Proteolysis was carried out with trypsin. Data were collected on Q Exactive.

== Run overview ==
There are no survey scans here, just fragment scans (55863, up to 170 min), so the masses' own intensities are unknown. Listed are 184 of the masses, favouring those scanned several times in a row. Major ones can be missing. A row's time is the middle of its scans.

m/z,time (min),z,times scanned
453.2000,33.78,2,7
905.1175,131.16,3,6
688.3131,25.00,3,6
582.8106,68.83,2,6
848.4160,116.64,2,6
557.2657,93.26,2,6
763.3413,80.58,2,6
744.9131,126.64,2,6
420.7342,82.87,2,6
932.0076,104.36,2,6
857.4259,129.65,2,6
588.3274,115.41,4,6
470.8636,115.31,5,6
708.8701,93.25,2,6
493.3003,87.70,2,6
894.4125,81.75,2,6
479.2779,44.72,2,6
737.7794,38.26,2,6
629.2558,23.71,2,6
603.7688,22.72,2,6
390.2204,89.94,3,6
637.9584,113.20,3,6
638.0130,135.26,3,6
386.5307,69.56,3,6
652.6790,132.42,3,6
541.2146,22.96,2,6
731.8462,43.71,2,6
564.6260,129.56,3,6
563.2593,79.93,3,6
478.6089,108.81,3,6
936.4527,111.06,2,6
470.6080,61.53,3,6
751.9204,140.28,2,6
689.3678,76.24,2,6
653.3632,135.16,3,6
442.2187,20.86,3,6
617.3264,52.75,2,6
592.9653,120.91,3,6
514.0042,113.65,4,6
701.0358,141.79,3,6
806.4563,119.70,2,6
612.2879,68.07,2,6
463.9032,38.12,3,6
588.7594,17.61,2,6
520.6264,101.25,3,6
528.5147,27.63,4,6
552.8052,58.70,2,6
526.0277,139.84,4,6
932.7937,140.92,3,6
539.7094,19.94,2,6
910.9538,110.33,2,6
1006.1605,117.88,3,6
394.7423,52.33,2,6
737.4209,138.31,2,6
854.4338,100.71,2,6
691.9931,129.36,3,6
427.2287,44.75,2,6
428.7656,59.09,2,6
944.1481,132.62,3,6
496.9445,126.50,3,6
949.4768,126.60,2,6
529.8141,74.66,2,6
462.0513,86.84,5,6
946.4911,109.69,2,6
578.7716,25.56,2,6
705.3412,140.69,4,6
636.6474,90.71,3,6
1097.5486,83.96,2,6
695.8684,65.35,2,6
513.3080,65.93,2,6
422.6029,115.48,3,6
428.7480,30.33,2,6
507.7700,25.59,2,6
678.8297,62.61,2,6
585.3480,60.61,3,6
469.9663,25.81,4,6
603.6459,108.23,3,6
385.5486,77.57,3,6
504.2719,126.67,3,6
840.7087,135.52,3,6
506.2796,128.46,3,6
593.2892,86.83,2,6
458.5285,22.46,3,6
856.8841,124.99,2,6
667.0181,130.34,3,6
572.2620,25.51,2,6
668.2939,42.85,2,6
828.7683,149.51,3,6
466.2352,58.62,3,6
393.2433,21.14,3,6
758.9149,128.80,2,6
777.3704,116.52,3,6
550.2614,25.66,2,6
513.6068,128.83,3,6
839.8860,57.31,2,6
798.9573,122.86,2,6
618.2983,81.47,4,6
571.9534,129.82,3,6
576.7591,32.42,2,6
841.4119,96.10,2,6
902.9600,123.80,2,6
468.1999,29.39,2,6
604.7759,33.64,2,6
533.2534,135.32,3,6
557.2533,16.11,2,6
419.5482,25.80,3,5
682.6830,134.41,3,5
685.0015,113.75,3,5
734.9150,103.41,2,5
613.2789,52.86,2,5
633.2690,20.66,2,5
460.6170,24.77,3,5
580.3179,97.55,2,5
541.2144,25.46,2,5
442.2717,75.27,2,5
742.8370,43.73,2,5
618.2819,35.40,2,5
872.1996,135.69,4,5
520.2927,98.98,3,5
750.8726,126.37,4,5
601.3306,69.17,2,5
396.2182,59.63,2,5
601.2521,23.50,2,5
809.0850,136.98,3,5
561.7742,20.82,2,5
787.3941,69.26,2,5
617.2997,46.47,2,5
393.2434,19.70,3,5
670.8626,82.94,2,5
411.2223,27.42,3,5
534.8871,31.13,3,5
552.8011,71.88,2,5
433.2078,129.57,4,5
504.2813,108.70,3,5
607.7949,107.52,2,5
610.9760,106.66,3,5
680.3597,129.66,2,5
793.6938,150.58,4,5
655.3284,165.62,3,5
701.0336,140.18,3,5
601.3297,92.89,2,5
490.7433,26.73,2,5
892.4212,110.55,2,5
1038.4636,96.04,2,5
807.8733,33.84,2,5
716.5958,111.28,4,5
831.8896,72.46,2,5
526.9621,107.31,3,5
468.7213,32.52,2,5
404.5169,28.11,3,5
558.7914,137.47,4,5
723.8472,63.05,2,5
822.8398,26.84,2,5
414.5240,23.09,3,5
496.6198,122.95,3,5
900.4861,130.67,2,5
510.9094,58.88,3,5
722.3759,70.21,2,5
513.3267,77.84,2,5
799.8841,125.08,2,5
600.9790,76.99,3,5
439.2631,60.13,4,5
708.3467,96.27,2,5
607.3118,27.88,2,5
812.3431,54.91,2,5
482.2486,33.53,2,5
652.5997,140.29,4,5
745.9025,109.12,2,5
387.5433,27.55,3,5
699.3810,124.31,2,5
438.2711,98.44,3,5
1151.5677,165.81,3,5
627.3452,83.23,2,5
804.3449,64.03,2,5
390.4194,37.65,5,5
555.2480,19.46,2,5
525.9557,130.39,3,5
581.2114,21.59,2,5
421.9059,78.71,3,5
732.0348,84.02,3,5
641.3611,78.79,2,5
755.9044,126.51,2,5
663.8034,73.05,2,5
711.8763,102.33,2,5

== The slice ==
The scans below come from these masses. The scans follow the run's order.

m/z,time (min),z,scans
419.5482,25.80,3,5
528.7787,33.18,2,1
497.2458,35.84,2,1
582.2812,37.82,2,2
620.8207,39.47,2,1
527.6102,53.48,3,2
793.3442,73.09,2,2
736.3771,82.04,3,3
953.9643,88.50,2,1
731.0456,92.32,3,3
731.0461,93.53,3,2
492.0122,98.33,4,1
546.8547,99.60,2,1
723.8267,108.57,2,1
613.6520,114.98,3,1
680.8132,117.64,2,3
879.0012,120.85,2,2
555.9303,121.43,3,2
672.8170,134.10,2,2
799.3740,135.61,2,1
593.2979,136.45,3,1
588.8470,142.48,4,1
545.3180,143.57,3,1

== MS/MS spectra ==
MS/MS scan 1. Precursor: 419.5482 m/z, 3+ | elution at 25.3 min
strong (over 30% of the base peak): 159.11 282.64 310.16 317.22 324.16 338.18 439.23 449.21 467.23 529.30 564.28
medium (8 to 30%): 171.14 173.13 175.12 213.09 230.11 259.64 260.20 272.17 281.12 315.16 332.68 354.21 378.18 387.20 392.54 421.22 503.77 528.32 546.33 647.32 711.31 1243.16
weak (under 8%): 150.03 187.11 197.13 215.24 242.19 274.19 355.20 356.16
Likeliest peptide: SVHE(me)PM(ox)QTGLK
How sure: 0.75
Fragment matches: 159.11 [y3(2+)], 187.11 [b2], 230.11 [QT internal], 242.19 [y2-H2O], 260.20 [y2], 281.12 [HE(me) internal], 282.64 [b5(2+)], 317.22 [y3], 324.16 [b3], 338.18 [y6-H2O(2+)], 356.16 [b6(2+)], 378.18 [HE(me)P internal], 387.20 [y7-NH3(2+)], 439.23 [a4], 449.21 [b4-H2O], 467.23 [b4], 528.32 [y5-H2O], 529.30 [y5-NH3], 546.33 [y5], 564.28 [b5], 647.32 [b6-CH4SO], 711.31 [b6]

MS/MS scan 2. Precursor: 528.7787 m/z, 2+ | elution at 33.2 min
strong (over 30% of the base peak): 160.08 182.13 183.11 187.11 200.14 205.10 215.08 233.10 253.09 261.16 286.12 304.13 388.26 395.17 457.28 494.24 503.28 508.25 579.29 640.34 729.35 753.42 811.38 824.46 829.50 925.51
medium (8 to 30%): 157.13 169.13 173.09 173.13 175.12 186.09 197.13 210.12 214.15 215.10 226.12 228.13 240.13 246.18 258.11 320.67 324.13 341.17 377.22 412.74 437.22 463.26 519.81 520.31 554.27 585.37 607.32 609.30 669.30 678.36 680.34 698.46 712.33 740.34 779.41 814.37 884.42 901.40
Likeliest peptide: MTALHDAAVK
How sure: 0.99
Fragment matches: 173.09 [TA internal], 205.10 [a2], 215.08 [b2-H2O], 233.10 [b2], 246.18 [y2], 253.09 [HD internal], 258.11 [DAA internal], 286.12 [b3-H2O], 304.13 [b3], 320.67 [y6(2+)], 324.13 [HDA internal], 377.22 [y7(2+)], 388.26 [y4], 395.17 [HDAA internal], 412.74 [y8(2+)], 437.22 [ALHD internal], 463.26 [y9(2+)], 503.28 [y5], 554.27 [b5], 640.34 [y6], 669.30 [b6], 740.34 [b7], 753.42 [y7], 811.38 [b8], 824.46 [y8], 925.51 [y9]

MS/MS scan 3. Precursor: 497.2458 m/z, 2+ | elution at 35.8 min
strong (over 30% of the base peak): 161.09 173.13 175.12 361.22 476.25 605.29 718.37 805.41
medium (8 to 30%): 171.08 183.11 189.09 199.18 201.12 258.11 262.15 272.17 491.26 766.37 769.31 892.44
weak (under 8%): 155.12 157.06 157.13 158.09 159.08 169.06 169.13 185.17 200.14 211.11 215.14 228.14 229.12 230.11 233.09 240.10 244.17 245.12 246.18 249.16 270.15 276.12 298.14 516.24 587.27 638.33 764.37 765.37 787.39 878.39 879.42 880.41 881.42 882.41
Likeliest peptide: TSSLEDVSR
How sure: 0.99
Fragment matches: 158.09 [y1-NH3], 161.09 [a2], 171.08 [b2-H2O], 173.13 [SL-CO internal], 175.12 [y1], 183.11 [SL-H2O internal], 189.09 [b2], 201.12 [SL internal], 230.11 [y4-NH3(2+)], 245.12 [y2-NH3], 258.11 [b3-H2O], 262.15 [y2], 276.12 [b3], 361.22 [y3], 476.25 [y4], 587.27 [y5-H2O], 605.29 [y5], 718.37 [y6], 805.41 [y7], 892.44 [y8]

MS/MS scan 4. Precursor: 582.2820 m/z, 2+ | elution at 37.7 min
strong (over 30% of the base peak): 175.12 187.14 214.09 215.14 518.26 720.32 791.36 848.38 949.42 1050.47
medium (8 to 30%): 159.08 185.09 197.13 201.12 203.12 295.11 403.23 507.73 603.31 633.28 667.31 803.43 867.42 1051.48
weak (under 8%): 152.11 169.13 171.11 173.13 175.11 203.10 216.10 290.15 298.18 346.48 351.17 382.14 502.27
Likeliest peptide: ITTGASDDLDR
How sure: 0.99
Fragment matches: 159.08 [TG internal], 175.11 [TT-CO internal], 175.12 [y1], 185.09 [TT-H2O internal], 187.14 [a2], 197.13 [b2-H2O], 203.10 [TT internal], 215.14 [b2], 216.10 [GAS internal], 290.15 [y2], 298.18 [b3-H2O], 403.23 [y3], 518.26 [y4], 633.28 [y5], 720.32 [y6], 791.36 [y7], 848.38 [y8], 949.42 [y9], 1050.47 [y10]

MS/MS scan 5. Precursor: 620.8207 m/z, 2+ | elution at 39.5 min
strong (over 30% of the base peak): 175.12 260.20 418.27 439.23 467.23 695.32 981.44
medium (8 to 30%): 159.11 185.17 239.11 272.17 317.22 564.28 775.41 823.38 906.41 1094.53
Likeliest peptide: SVHE(me)PMQTGLK
How sure: 0.85
Fragment matches: 159.11 [a2], 260.20 [y2], 317.22 [y3], 418.27 [y4], 439.23 [a4], 467.23 [b4], 564.28 [b5], 695.32 [b6], 823.38 [b7], 906.41 [b8-H2O], 981.44 [b9], 1094.53 [b10]

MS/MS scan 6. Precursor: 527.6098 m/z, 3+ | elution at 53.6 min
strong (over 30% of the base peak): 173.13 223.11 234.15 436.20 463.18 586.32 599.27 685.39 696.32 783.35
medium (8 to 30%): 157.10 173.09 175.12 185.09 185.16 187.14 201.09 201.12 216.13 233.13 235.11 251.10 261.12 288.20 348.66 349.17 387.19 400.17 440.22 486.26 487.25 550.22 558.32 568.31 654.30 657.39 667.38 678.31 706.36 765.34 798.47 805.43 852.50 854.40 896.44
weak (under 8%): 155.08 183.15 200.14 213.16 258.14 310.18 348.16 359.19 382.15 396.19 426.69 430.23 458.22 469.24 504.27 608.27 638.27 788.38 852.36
Likeliest peptide: KATEGVVISPYSDSK
How sure: 0.99
Fragment matches: 155.08 [AT-H2O internal], 157.10 [GV internal], 173.09 [AT internal], 173.13 [IS-CO internal], 185.09 [SP internal], 185.16 [VI-CO internal], 200.14 [b2], 201.12 [IS internal], 213.16 [VI internal], 216.13 [y2-H2O], 223.11 [YS-CO internal], 233.13 [PY-CO internal], 234.15 [y2], 251.10 [YS internal], 261.12 [PY internal], 348.16 [SPY internal], 348.66 [y6(2+)], 349.17 [y3], 387.19 [TEGV internal], 430.23 [b4], 436.20 [y4], 463.18 [PYSD internal], 469.24 [b5-H2O], 487.25 [b5], 550.22 [PYSDS internal], 558.32 [a6], 568.31 [b6-H2O], 586.32 [b6], 599.27 [y5], 657.39 [a7], 667.38 [b7-H2O], 678.31 [y6-H2O], 685.39 [b7], 696.32 [y6], 765.34 [y7-H2O], 783.35 [y7], 798.47 [b8], 896.44 [y8]

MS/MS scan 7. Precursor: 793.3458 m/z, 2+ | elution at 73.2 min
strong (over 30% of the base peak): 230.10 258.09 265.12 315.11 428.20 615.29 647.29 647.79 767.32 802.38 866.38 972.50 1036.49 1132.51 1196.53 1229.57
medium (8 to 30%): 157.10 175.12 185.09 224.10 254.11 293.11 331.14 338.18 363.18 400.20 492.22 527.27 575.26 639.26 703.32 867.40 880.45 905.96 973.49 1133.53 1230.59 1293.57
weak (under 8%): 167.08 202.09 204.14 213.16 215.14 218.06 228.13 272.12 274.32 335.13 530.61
Likeliest peptide: YEPC(cam)GLVQM(ox)EGMR
How sure: 0.99
Fragment matches: 175.12 [y1], 265.12 [a2], 293.11 [b2], 315.11 [PC(cam)G internal], 331.14 [C(cam)GL internal], 363.18 [y3], 428.20 [PC(cam)GL internal], 492.22 [y4], 527.27 [PC(cam)GLV internal], 575.26 [y5-CH4SO], 615.29 [y11-CH4SO(2+)], 639.26 [y5], 647.29 [y11(2+)], 647.79 [y11(2+) isotope], 703.32 [y6-CH4SO], 767.32 [y6], 802.38 [y7-CH4SO], 866.38 [y7], 972.50 [y9-CH4SO], 1036.49 [y9], 1196.53 [y10], 1293.57 [y11]

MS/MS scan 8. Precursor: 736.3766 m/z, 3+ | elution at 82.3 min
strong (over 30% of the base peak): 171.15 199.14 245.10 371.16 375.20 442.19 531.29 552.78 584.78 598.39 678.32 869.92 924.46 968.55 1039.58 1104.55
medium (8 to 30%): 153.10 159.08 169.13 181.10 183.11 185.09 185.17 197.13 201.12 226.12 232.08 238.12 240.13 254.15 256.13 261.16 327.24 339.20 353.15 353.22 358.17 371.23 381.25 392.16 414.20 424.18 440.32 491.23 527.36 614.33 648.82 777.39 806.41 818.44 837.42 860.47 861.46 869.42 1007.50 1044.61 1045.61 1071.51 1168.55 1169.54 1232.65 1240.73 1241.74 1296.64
Likeliest peptide: KVVISAPSADAPM(ox)FVM(ox)GVNNK
How sure: 0.99
Fragment matches: 238.12 [SAP-H2O internal], 256.13 [SAP internal], 261.16 [y2], 327.24 [b3], 358.17 [y3-NH3], 371.16 [PSAD internal], 371.23 [VISA internal], 375.20 [y3], 392.16 [PM(ox)F internal], 440.32 [b4], 442.19 [PSADA internal], 527.36 [b5], 531.29 [y5], 552.78 [y10-CH4SO(2+)], 584.78 [y10(2+)], 598.39 [b6], 614.33 [y6-CH4SO], 678.32 [y6], 777.39 [y7], 924.46 [y8], 968.55 [b10], 1007.50 [y9-CH4SO], 1039.58 [b11], 1071.51 [y9], 1104.55 [y10-CH4SO], 1168.55 [y10], 1169.54 [y10 isotope]

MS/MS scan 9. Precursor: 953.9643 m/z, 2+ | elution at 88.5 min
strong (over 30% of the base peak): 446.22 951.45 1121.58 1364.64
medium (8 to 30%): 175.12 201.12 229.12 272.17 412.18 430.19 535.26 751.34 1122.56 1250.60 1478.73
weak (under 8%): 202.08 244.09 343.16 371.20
Likeliest peptide: VENSLNEGLSLSEAW(ox)SR
How sure: 0.70
Fragment matches: 175.12 [y1], 201.12 [a2], 202.08 [NS internal], 229.12 [b2], 244.09 [EN internal], 343.16 [b3], 412.18 [b4-H2O], 430.19 [b4], 446.22 [y3-H2O], 535.26 [y4], 751.34 [y6], 951.45 [y8], 1250.60 [y11], 1364.64 [y12]

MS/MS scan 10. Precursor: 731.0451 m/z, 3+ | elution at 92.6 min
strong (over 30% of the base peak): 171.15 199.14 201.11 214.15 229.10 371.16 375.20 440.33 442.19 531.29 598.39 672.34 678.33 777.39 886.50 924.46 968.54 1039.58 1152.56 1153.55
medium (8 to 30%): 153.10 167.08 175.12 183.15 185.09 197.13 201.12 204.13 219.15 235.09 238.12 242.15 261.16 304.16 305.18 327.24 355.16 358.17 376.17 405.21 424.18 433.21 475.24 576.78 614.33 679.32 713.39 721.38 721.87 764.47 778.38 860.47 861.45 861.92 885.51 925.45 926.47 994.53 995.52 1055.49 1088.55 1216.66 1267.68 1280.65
Compared with scan 8, the neutral mass is about 15.99 Da lighter. Shared peaks include scan 8's b10, b11, y2, y3, y5, y6, y7 and y8. Moved by the same mass, divided by the ion's charge: scan 8's y10 to 1152.56, y10(2+) to 576.78.
Likeliest peptide: KVVISAPSADAPMFVM(ox)GVNNK
How sure: 0.99
Fragment matches: 261.16 [y2], 327.24 [b3], 355.16 [ADAP internal], 358.17 [y3-NH3], 371.16 [PSAD internal], 375.20 [y3], 376.17 [PMF internal], 440.33 [b4], 442.19 [PSADA internal], 475.24 [PMFV internal], 531.29 [y5], 576.78 [y10(2+)], 598.39 [b6], 614.33 [y6-CH4SO], 678.33 [y6], 713.39 [y7-CH4SO], 764.47 [b8-H2O], 777.39 [y7], 860.47 [y8-CH4SO], 924.46 [y8], 968.54 [b10], 1039.58 [b11], 1088.55 [y10-CH4SO], 1152.56 [y10], 1267.68 [b13]

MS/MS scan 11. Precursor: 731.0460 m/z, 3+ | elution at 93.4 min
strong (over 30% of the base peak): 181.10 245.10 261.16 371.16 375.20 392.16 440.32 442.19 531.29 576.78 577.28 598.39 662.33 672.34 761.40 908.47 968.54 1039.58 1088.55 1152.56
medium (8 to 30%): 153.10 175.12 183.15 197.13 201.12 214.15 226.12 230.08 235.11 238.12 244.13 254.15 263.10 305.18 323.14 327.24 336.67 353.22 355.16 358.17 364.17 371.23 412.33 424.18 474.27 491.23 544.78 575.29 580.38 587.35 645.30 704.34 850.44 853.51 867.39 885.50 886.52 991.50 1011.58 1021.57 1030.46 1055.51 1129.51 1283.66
The same precursor as scan 10. A modification may sit on another residue here, which would move the fragments between the two sites. Recurring here: scan 10's b6, b10, b11, y2, y3, y5, y10 and y10(2+).
Likeliest peptide: KVVISAPSADAPM(ox)FVMGVNNK
How sure: 0.99
Fragment matches: 201.12 [IS internal], 244.13 [y2-NH3], 245.10 [PM(ox) internal], 261.16 [y2], 327.24 [b3], 355.16 [ADAP internal], 358.17 [y3-NH3], 371.16 [PSAD internal], 371.23 [VISA internal], 375.20 [y3], 392.16 [PM(ox)F internal], 412.33 [a4], 440.32 [b4], 442.19 [PSADA internal], 474.27 [y4], 491.23 [PM(ox)FV internal], 531.29 [y5], 544.78 [y10-CH4SO(2+)], 576.78 [y10(2+)], 577.28 [y10(2+) isotope], 580.38 [b6-H2O], 598.39 [b6], 645.30 [y6-NH3], 662.33 [y6], 761.40 [y7], 850.44 [b17-H2O(2+)], 853.51 [b9], 908.47 [y8], 968.54 [b10], 991.50 [y9-CH4SO], 1011.58 [a11], 1021.57 [b11-H2O], 1039.58 [b11], 1055.51 [y9], 1088.55 [y10-CH4SO], 1152.56 [y10], 1283.66 [b13]

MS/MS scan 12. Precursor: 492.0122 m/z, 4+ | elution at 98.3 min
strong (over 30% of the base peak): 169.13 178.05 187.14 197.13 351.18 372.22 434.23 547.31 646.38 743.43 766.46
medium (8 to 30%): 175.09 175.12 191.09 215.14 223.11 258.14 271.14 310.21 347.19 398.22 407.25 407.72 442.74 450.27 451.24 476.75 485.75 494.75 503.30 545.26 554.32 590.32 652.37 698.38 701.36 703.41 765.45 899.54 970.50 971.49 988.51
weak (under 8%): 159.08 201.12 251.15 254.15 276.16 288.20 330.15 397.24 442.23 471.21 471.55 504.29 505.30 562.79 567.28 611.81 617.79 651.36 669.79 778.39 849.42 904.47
Likeliest peptide: RIHFM(ox)LSSYAPVISAEK
How sure: 0.99
Fragment matches: 159.08 [SA internal], 169.13 [PV-CO internal], 197.13 [PV internal], 201.12 [LS internal], 251.15 [IH internal], 258.14 [y2-H2O], 276.16 [y2], 310.21 [PVI internal], 347.19 [y3], 351.18 [b5(2+)], 372.22 [y7(2+)], 397.24 [PVIS internal], 398.22 [IHF internal], 407.25 [b3], 407.72 [b6(2+)], 434.23 [y4], 442.23 [b7-H2O(2+)], 451.24 [b7(2+)], 485.75 [b8-H2O(2+)], 494.75 [b8(2+)], 545.26 [IHFM(ox) internal], 547.31 [y5], 554.32 [b4], 567.28 [b9-H2O(2+)], 611.81 [b10(2+)], 646.38 [y6], 701.36 [b5], 743.43 [y7], 988.51 [b8]

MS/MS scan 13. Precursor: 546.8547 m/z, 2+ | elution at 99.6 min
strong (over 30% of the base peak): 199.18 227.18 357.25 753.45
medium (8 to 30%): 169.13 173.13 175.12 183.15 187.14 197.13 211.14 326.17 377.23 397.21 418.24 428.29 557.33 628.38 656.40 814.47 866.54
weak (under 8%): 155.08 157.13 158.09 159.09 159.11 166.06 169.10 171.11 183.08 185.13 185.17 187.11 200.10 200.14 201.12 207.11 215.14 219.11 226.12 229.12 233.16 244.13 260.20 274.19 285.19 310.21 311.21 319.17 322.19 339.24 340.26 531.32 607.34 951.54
Likeliest peptide: IILPVEAPIK
How sure: 0.98
Fragment matches: 169.10 [AP internal], 169.13 [PV-CO internal], 183.15 [LP-CO internal], 197.13 [PV internal], 199.18 [a2], 201.12 [VE-CO internal], 211.14 [LP internal], 227.18 [b2], 229.12 [VE internal], 260.20 [y2], 310.21 [LPV internal], 326.17 [PVE internal], 339.24 [y3-H2O], 340.26 [b3], 357.25 [y3], 377.23 [y7(2+)], 397.21 [PVEA internal], 428.29 [y4], 557.33 [y5], 607.34 [PVEAPI internal], 656.40 [y6], 753.45 [y7], 866.54 [y8]

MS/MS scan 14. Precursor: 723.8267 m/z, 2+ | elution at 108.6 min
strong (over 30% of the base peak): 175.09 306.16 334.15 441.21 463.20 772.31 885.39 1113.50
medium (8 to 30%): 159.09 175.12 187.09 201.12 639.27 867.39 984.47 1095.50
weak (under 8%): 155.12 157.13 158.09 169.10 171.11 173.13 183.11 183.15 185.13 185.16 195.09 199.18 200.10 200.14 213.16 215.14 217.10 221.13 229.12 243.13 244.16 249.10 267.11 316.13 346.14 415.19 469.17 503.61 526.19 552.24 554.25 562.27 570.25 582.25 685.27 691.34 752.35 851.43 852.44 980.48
Likeliest peptide: no peptide assigned

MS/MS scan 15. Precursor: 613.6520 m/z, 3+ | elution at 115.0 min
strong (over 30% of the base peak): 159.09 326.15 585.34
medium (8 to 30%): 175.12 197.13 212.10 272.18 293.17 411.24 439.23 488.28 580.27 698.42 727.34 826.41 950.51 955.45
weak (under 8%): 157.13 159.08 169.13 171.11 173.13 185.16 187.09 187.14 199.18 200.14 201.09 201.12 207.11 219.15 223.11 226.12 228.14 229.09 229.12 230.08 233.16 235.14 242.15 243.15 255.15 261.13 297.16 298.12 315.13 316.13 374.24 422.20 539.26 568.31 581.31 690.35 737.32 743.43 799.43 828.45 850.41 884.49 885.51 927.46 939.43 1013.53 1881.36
Likeliest peptide: KNSSYFVEWIPNNIK
How sure: 0.99
Fragment matches: 159.09 [imm W], 200.14 [NI-CO internal], 201.12 [VE-CO internal], 212.10 [PN internal], 226.12 [b2-NH3], 228.14 [NI internal], 229.09 [NN internal], 229.12 [VE internal], 243.15 [b2], 293.17 [y5(2+)], 298.12 [EW-H2O internal], 316.13 [EW internal], 326.15 [PNN internal], 374.24 [y3], 439.23 [IPNN internal], 488.28 [y4], 568.31 [y5-NH3], 580.27 [b5], 585.34 [y5], 698.42 [y6], 727.34 [b6], 826.41 [b7], 884.49 [y7], 955.45 [b8], 1013.53 [y8]

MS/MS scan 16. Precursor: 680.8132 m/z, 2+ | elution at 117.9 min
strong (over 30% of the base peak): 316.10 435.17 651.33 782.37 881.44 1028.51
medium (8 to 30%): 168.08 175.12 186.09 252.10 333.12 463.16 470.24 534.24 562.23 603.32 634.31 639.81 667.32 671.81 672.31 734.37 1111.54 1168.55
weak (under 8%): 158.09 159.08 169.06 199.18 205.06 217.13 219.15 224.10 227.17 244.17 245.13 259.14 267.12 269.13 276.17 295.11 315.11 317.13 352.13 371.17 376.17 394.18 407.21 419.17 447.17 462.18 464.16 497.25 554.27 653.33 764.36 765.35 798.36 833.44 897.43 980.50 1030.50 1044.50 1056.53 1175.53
Likeliest peptide: QGM(ox)FVMPFMTR
How sure: 0.99
Fragment matches: 158.09 [a2], 168.08 [b2-H2O], 169.06 [b2-NH3], 175.12 [y1], 186.09 [b2], 205.06 [GM(ox) internal], 217.13 [PF-CO internal], 245.13 [PF internal], 259.14 [y2-NH3], 267.12 [M(ox)F-CO internal], 269.13 [b3-CH4SO], 276.17 [y2], 295.11 [M(ox)F internal], 315.11 [b3-H2O], 316.10 [b3-NH3], 333.12 [b3], 352.13 [GM(ox)F internal], 376.17 [MPF internal], 394.18 [M(ox)FV internal], 407.21 [y3], 462.18 [b4-H2O], 463.16 [b4-NH3], 554.27 [y4], 562.23 [b5-NH3], 634.31 [y5-NH3], 651.33 [y5], 671.81 [p-H2O(2+)], 672.31 [p-H2O(2+) isotope], 764.36 [y6-H2O], 765.35 [y6-NH3], 782.37 [y6], 881.44 [y7], 1028.51 [y8], 1111.54 [y9-CH4SO]

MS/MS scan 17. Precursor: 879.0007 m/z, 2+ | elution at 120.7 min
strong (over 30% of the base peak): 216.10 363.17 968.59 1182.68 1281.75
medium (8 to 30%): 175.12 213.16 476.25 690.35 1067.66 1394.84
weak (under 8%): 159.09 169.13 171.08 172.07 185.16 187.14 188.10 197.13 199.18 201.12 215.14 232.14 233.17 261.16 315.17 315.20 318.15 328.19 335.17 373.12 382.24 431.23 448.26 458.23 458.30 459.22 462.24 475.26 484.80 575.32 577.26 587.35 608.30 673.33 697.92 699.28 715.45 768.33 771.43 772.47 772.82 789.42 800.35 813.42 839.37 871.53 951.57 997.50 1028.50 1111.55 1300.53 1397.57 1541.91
Likeliest peptide: TNFIVDVPVGKELLGR
How sure: 0.99
Fragment matches: 169.13 [VP-CO internal], 175.12 [y1], 185.16 [IV-CO internal], 188.10 [a2], 197.13 [VP internal], 213.16 [IV internal], 216.10 [b2], 232.14 [y2], 233.17 [FI-CO internal], 261.16 [FI internal], 315.17 [GKE internal], 328.19 [IVD internal], 335.17 [a3], 363.17 [b3], 382.24 [PVGK internal], 448.26 [a4], 458.23 [b4-H2O], 458.30 [y4], 459.22 [b4-NH3], 475.26 [FIVD internal], 476.25 [b4], 484.80 [y9(2+)], 575.32 [b5], 587.35 [y5], 673.33 [b6-NH3], 690.35 [b6], 697.92 [y13(2+)], 715.45 [y6], 772.47 [y7], 789.42 [b7], 871.53 [y8], 951.57 [y9-NH3], 968.59 [y9], 1067.66 [y10], 1182.68 [y11], 1281.75 [y12], 1394.84 [y13], 1541.91 [y14]

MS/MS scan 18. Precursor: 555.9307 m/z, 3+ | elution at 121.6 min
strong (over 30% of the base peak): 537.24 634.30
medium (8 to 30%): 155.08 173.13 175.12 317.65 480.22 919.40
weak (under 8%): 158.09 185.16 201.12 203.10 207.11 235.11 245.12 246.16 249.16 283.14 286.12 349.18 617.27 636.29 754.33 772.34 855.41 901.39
Likeliest peptide: M(ox)DKFFSFIPGMSSR
How sure: 0.99
Fragment matches: 155.08 [PG internal], 158.09 [y1-NH3], 175.12 [y1], 207.11 [FS-CO internal], 235.11 [FS internal], 245.12 [y2-NH3], 286.12 [PGM internal], 317.65 [y6(2+)], 349.18 [y3], 480.22 [y4], 537.24 [y5], 617.27 [y6-NH3], 634.30 [y6], 754.33 [b6-H2O], 772.34 [b6], 855.41 [b7-CH4SO], 901.39 [b7-H2O], 919.40 [b7]

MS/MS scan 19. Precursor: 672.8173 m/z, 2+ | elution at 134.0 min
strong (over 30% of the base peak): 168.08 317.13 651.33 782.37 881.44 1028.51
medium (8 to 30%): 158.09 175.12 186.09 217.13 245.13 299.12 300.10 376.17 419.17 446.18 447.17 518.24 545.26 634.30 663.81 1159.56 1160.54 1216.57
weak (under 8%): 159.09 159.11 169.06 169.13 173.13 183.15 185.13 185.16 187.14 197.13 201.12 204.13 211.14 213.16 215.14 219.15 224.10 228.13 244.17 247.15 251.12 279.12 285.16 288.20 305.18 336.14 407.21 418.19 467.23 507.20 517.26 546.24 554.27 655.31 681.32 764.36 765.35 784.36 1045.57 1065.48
Relative to scan 16, this peptide measures about 15.99 Da lighter. Shared peaks include scan 16's b2, y1, y3, y4, y5, y6, y7 and y8. Shifted by that mass: that scan's b3 to 317.13.
Likeliest peptide: QGMFVMPFMTR
How sure: 0.99
Fragment matches: 158.09 [a2], 168.08 [b2-H2O], 169.06 [b2-NH3], 175.12 [y1], 186.09 [b2], 217.13 [PF-CO internal], 219.15 [FV-CO internal], 245.13 [PF internal], 247.15 [FV internal], 251.12 [MF-CO internal], 279.12 [MF internal], 299.12 [b3-H2O], 300.10 [b3-NH3], 317.13 [b3], 336.14 [GMF internal], 376.17 [MPF internal], 407.21 [y3], 446.18 [b4-H2O], 447.17 [b4-NH3], 545.26 [b5-H2O], 546.24 [b5-NH3], 554.27 [y4], 634.30 [y5-NH3], 651.33 [y5], 663.81 [p-H2O(2+)], 764.36 [y6-H2O], 765.35 [y6-NH3], 782.37 [y6], 881.44 [y7], 1028.51 [y8], 1159.56 [y9], 1216.57 [y10]

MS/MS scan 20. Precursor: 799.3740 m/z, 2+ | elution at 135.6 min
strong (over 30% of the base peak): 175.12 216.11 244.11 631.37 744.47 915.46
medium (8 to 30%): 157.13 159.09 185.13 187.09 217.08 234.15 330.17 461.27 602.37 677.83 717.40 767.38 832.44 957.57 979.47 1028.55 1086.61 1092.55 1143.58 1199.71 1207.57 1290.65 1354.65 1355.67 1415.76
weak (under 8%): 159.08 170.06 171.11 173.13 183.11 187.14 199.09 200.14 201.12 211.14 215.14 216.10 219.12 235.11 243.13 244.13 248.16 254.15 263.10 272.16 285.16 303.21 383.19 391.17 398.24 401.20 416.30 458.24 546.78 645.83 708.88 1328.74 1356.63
Likeliest peptide: GWFDLM(ox)DDWLKR
How sure: 0.99
Fragment matches: 159.09 [imm W], 175.12 [y1], 216.11 [a2], 235.11 [FD-CO internal], 244.11 [b2], 263.10 [FD internal], 303.21 [y2], 391.17 [b3], 416.30 [y3], 546.78 [y8(2+)], 602.37 [y4], 645.83 [y10-CH4SO(2+)], 677.83 [y10(2+)], 717.40 [y5], 767.38 [p-CH4SO(2+)], 832.44 [y6], 979.47 [y7], 1028.55 [y8-CH4SO], 1092.55 [y8], 1143.58 [y9-CH4SO], 1207.57 [y9], 1290.65 [y10-CH4SO], 1354.65 [y10]

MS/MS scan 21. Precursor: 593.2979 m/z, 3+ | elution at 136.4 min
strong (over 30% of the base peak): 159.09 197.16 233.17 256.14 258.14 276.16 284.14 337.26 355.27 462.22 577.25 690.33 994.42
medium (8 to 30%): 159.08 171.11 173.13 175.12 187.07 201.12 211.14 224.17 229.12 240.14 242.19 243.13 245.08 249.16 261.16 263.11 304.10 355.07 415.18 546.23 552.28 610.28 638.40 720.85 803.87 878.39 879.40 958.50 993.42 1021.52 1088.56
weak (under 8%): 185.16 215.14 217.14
Likeliest peptide: KLLPWFDGMLDADEK
How sure: 0.99
Fragment matches: 159.08 [DA-CO internal], 159.09 [imm W], 187.07 [DA internal], 201.12 [LD-CO internal], 211.14 [LP internal], 224.17 [b2-H2O], 229.12 [LD internal], 242.19 [b2], 245.08 [DE internal], 256.14 [PW-CO internal], 258.14 [y2-H2O], 276.16 [y2], 284.14 [PW internal], 304.10 [DGM internal], 337.26 [b3-H2O], 355.27 [b3], 415.18 [LDAD internal], 462.22 [y4], 546.23 [PWFD internal], 577.25 [y5], 638.40 [b5], 690.33 [y6], 878.39 [y8], 993.42 [y9], 1088.56 [b9]

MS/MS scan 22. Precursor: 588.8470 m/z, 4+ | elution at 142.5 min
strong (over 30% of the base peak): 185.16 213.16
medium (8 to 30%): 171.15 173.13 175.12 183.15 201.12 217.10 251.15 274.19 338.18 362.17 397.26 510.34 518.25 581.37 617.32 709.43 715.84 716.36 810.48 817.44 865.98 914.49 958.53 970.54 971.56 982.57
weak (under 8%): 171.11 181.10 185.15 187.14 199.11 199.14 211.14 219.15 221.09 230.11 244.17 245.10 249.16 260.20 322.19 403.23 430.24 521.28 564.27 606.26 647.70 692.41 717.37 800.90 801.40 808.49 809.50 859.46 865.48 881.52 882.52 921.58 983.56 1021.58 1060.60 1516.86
Likeliest peptide: LVVTPLTDRIYVTATQALHLK
How sure: 0.99
Fragment matches: 185.16 [a2], 213.16 [b2], 260.20 [y2], 322.19 [ALH internal], 397.26 [y3], 581.37 [y5], 692.41 [y6-NH3], 709.43 [y6], 810.48 [y7], 865.48 [y15(2+)], 881.52 [y8], 970.54 [y17(2+)], 982.57 [y9]

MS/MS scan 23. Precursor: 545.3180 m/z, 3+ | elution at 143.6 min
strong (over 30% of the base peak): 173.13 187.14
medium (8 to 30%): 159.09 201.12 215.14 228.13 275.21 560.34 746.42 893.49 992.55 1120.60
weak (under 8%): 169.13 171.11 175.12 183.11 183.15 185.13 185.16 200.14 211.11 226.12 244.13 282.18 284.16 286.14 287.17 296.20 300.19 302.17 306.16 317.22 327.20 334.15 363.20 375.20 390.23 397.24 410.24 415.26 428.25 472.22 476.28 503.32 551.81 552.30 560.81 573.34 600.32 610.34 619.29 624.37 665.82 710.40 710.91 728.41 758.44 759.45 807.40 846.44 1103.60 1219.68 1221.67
Likeliest peptide: TLSIVQVFWGLDKK
How sure: 0.99
Fragment matches: 159.09 [imm W], 171.11 [GL internal], 173.13 [LS-CO internal], 183.11 [LS-H2O internal], 187.14 [a2], 200.14 [VQ-CO internal], 201.12 [LS internal], 215.14 [b2], 228.13 [VQ internal], 244.13 [DK internal], 275.21 [y2], 282.18 [SIV-H2O internal], 284.16 [b3-H2O], 286.14 [GLD internal], 300.19 [SIV internal], 302.17 [b3], 306.16 [FW-CO internal], 327.20 [VQV internal], 334.15 [FW internal], 375.20 [QVF internal], 390.23 [y3], 397.24 [b4-H2O], 415.26 [b4], 428.25 [SIVQ internal], 472.22 [WGLD internal], 503.32 [y4], 551.81 [y9-H2O(2+)], 552.30 [y9-NH3(2+)], 560.34 [y5], 560.81 [y9(2+)], 610.34 [y10(2+)], 624.37 [b6-H2O], 710.40 [y12(2+)], 728.41 [y6-H2O], 746.42 [y6], 758.44 [y13-NH3(2+)], 893.49 [y7], 992.55 [y8], 1103.60 [y9-NH3], 1120.60 [y9], 1219.68 [y10]

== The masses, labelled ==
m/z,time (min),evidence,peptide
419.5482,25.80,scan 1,SVHE(me)PM(ox)QTGLK (uncertain)
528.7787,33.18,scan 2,MTALHDAAVK
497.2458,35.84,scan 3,TSSLEDVSR
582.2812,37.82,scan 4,ITTGASDDLDR
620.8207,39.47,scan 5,SVHE(me)PMQTGLK
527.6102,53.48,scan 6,KATEGVVISPYSDSK
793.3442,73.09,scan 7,YEPC(cam)GLVQM(ox)EGMR
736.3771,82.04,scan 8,KVVISAPSADAPM(ox)FVM(ox)GVNNK
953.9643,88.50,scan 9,VENSLNEGLSLSEAW(ox)SR (uncertain)
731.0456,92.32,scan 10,KVVISAPSADAPMFVM(ox)GVNNK
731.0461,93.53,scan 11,KVVISAPSADAPM(ox)FVMGVNNK
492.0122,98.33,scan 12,RIHFM(ox)LSSYAPVISAEK
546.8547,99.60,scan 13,IILPVEAPIK
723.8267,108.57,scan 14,unknown
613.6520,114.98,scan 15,KNSSYFVEWIPNNIK
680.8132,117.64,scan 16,QGM(ox)FVMPFMTR
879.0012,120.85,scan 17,TNFIVDVPVGKELLGR
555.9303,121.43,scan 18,M(ox)DKFFSFIPGMSSR
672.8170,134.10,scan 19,QGMFVMPFMTR
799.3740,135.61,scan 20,GWFDLM(ox)DDWLKR
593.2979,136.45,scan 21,KLLPWFDGMLDADEK
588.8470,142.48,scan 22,LVVTPLTDRIYVTATQALHLK
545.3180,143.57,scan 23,TLSIVQVFWGLDKK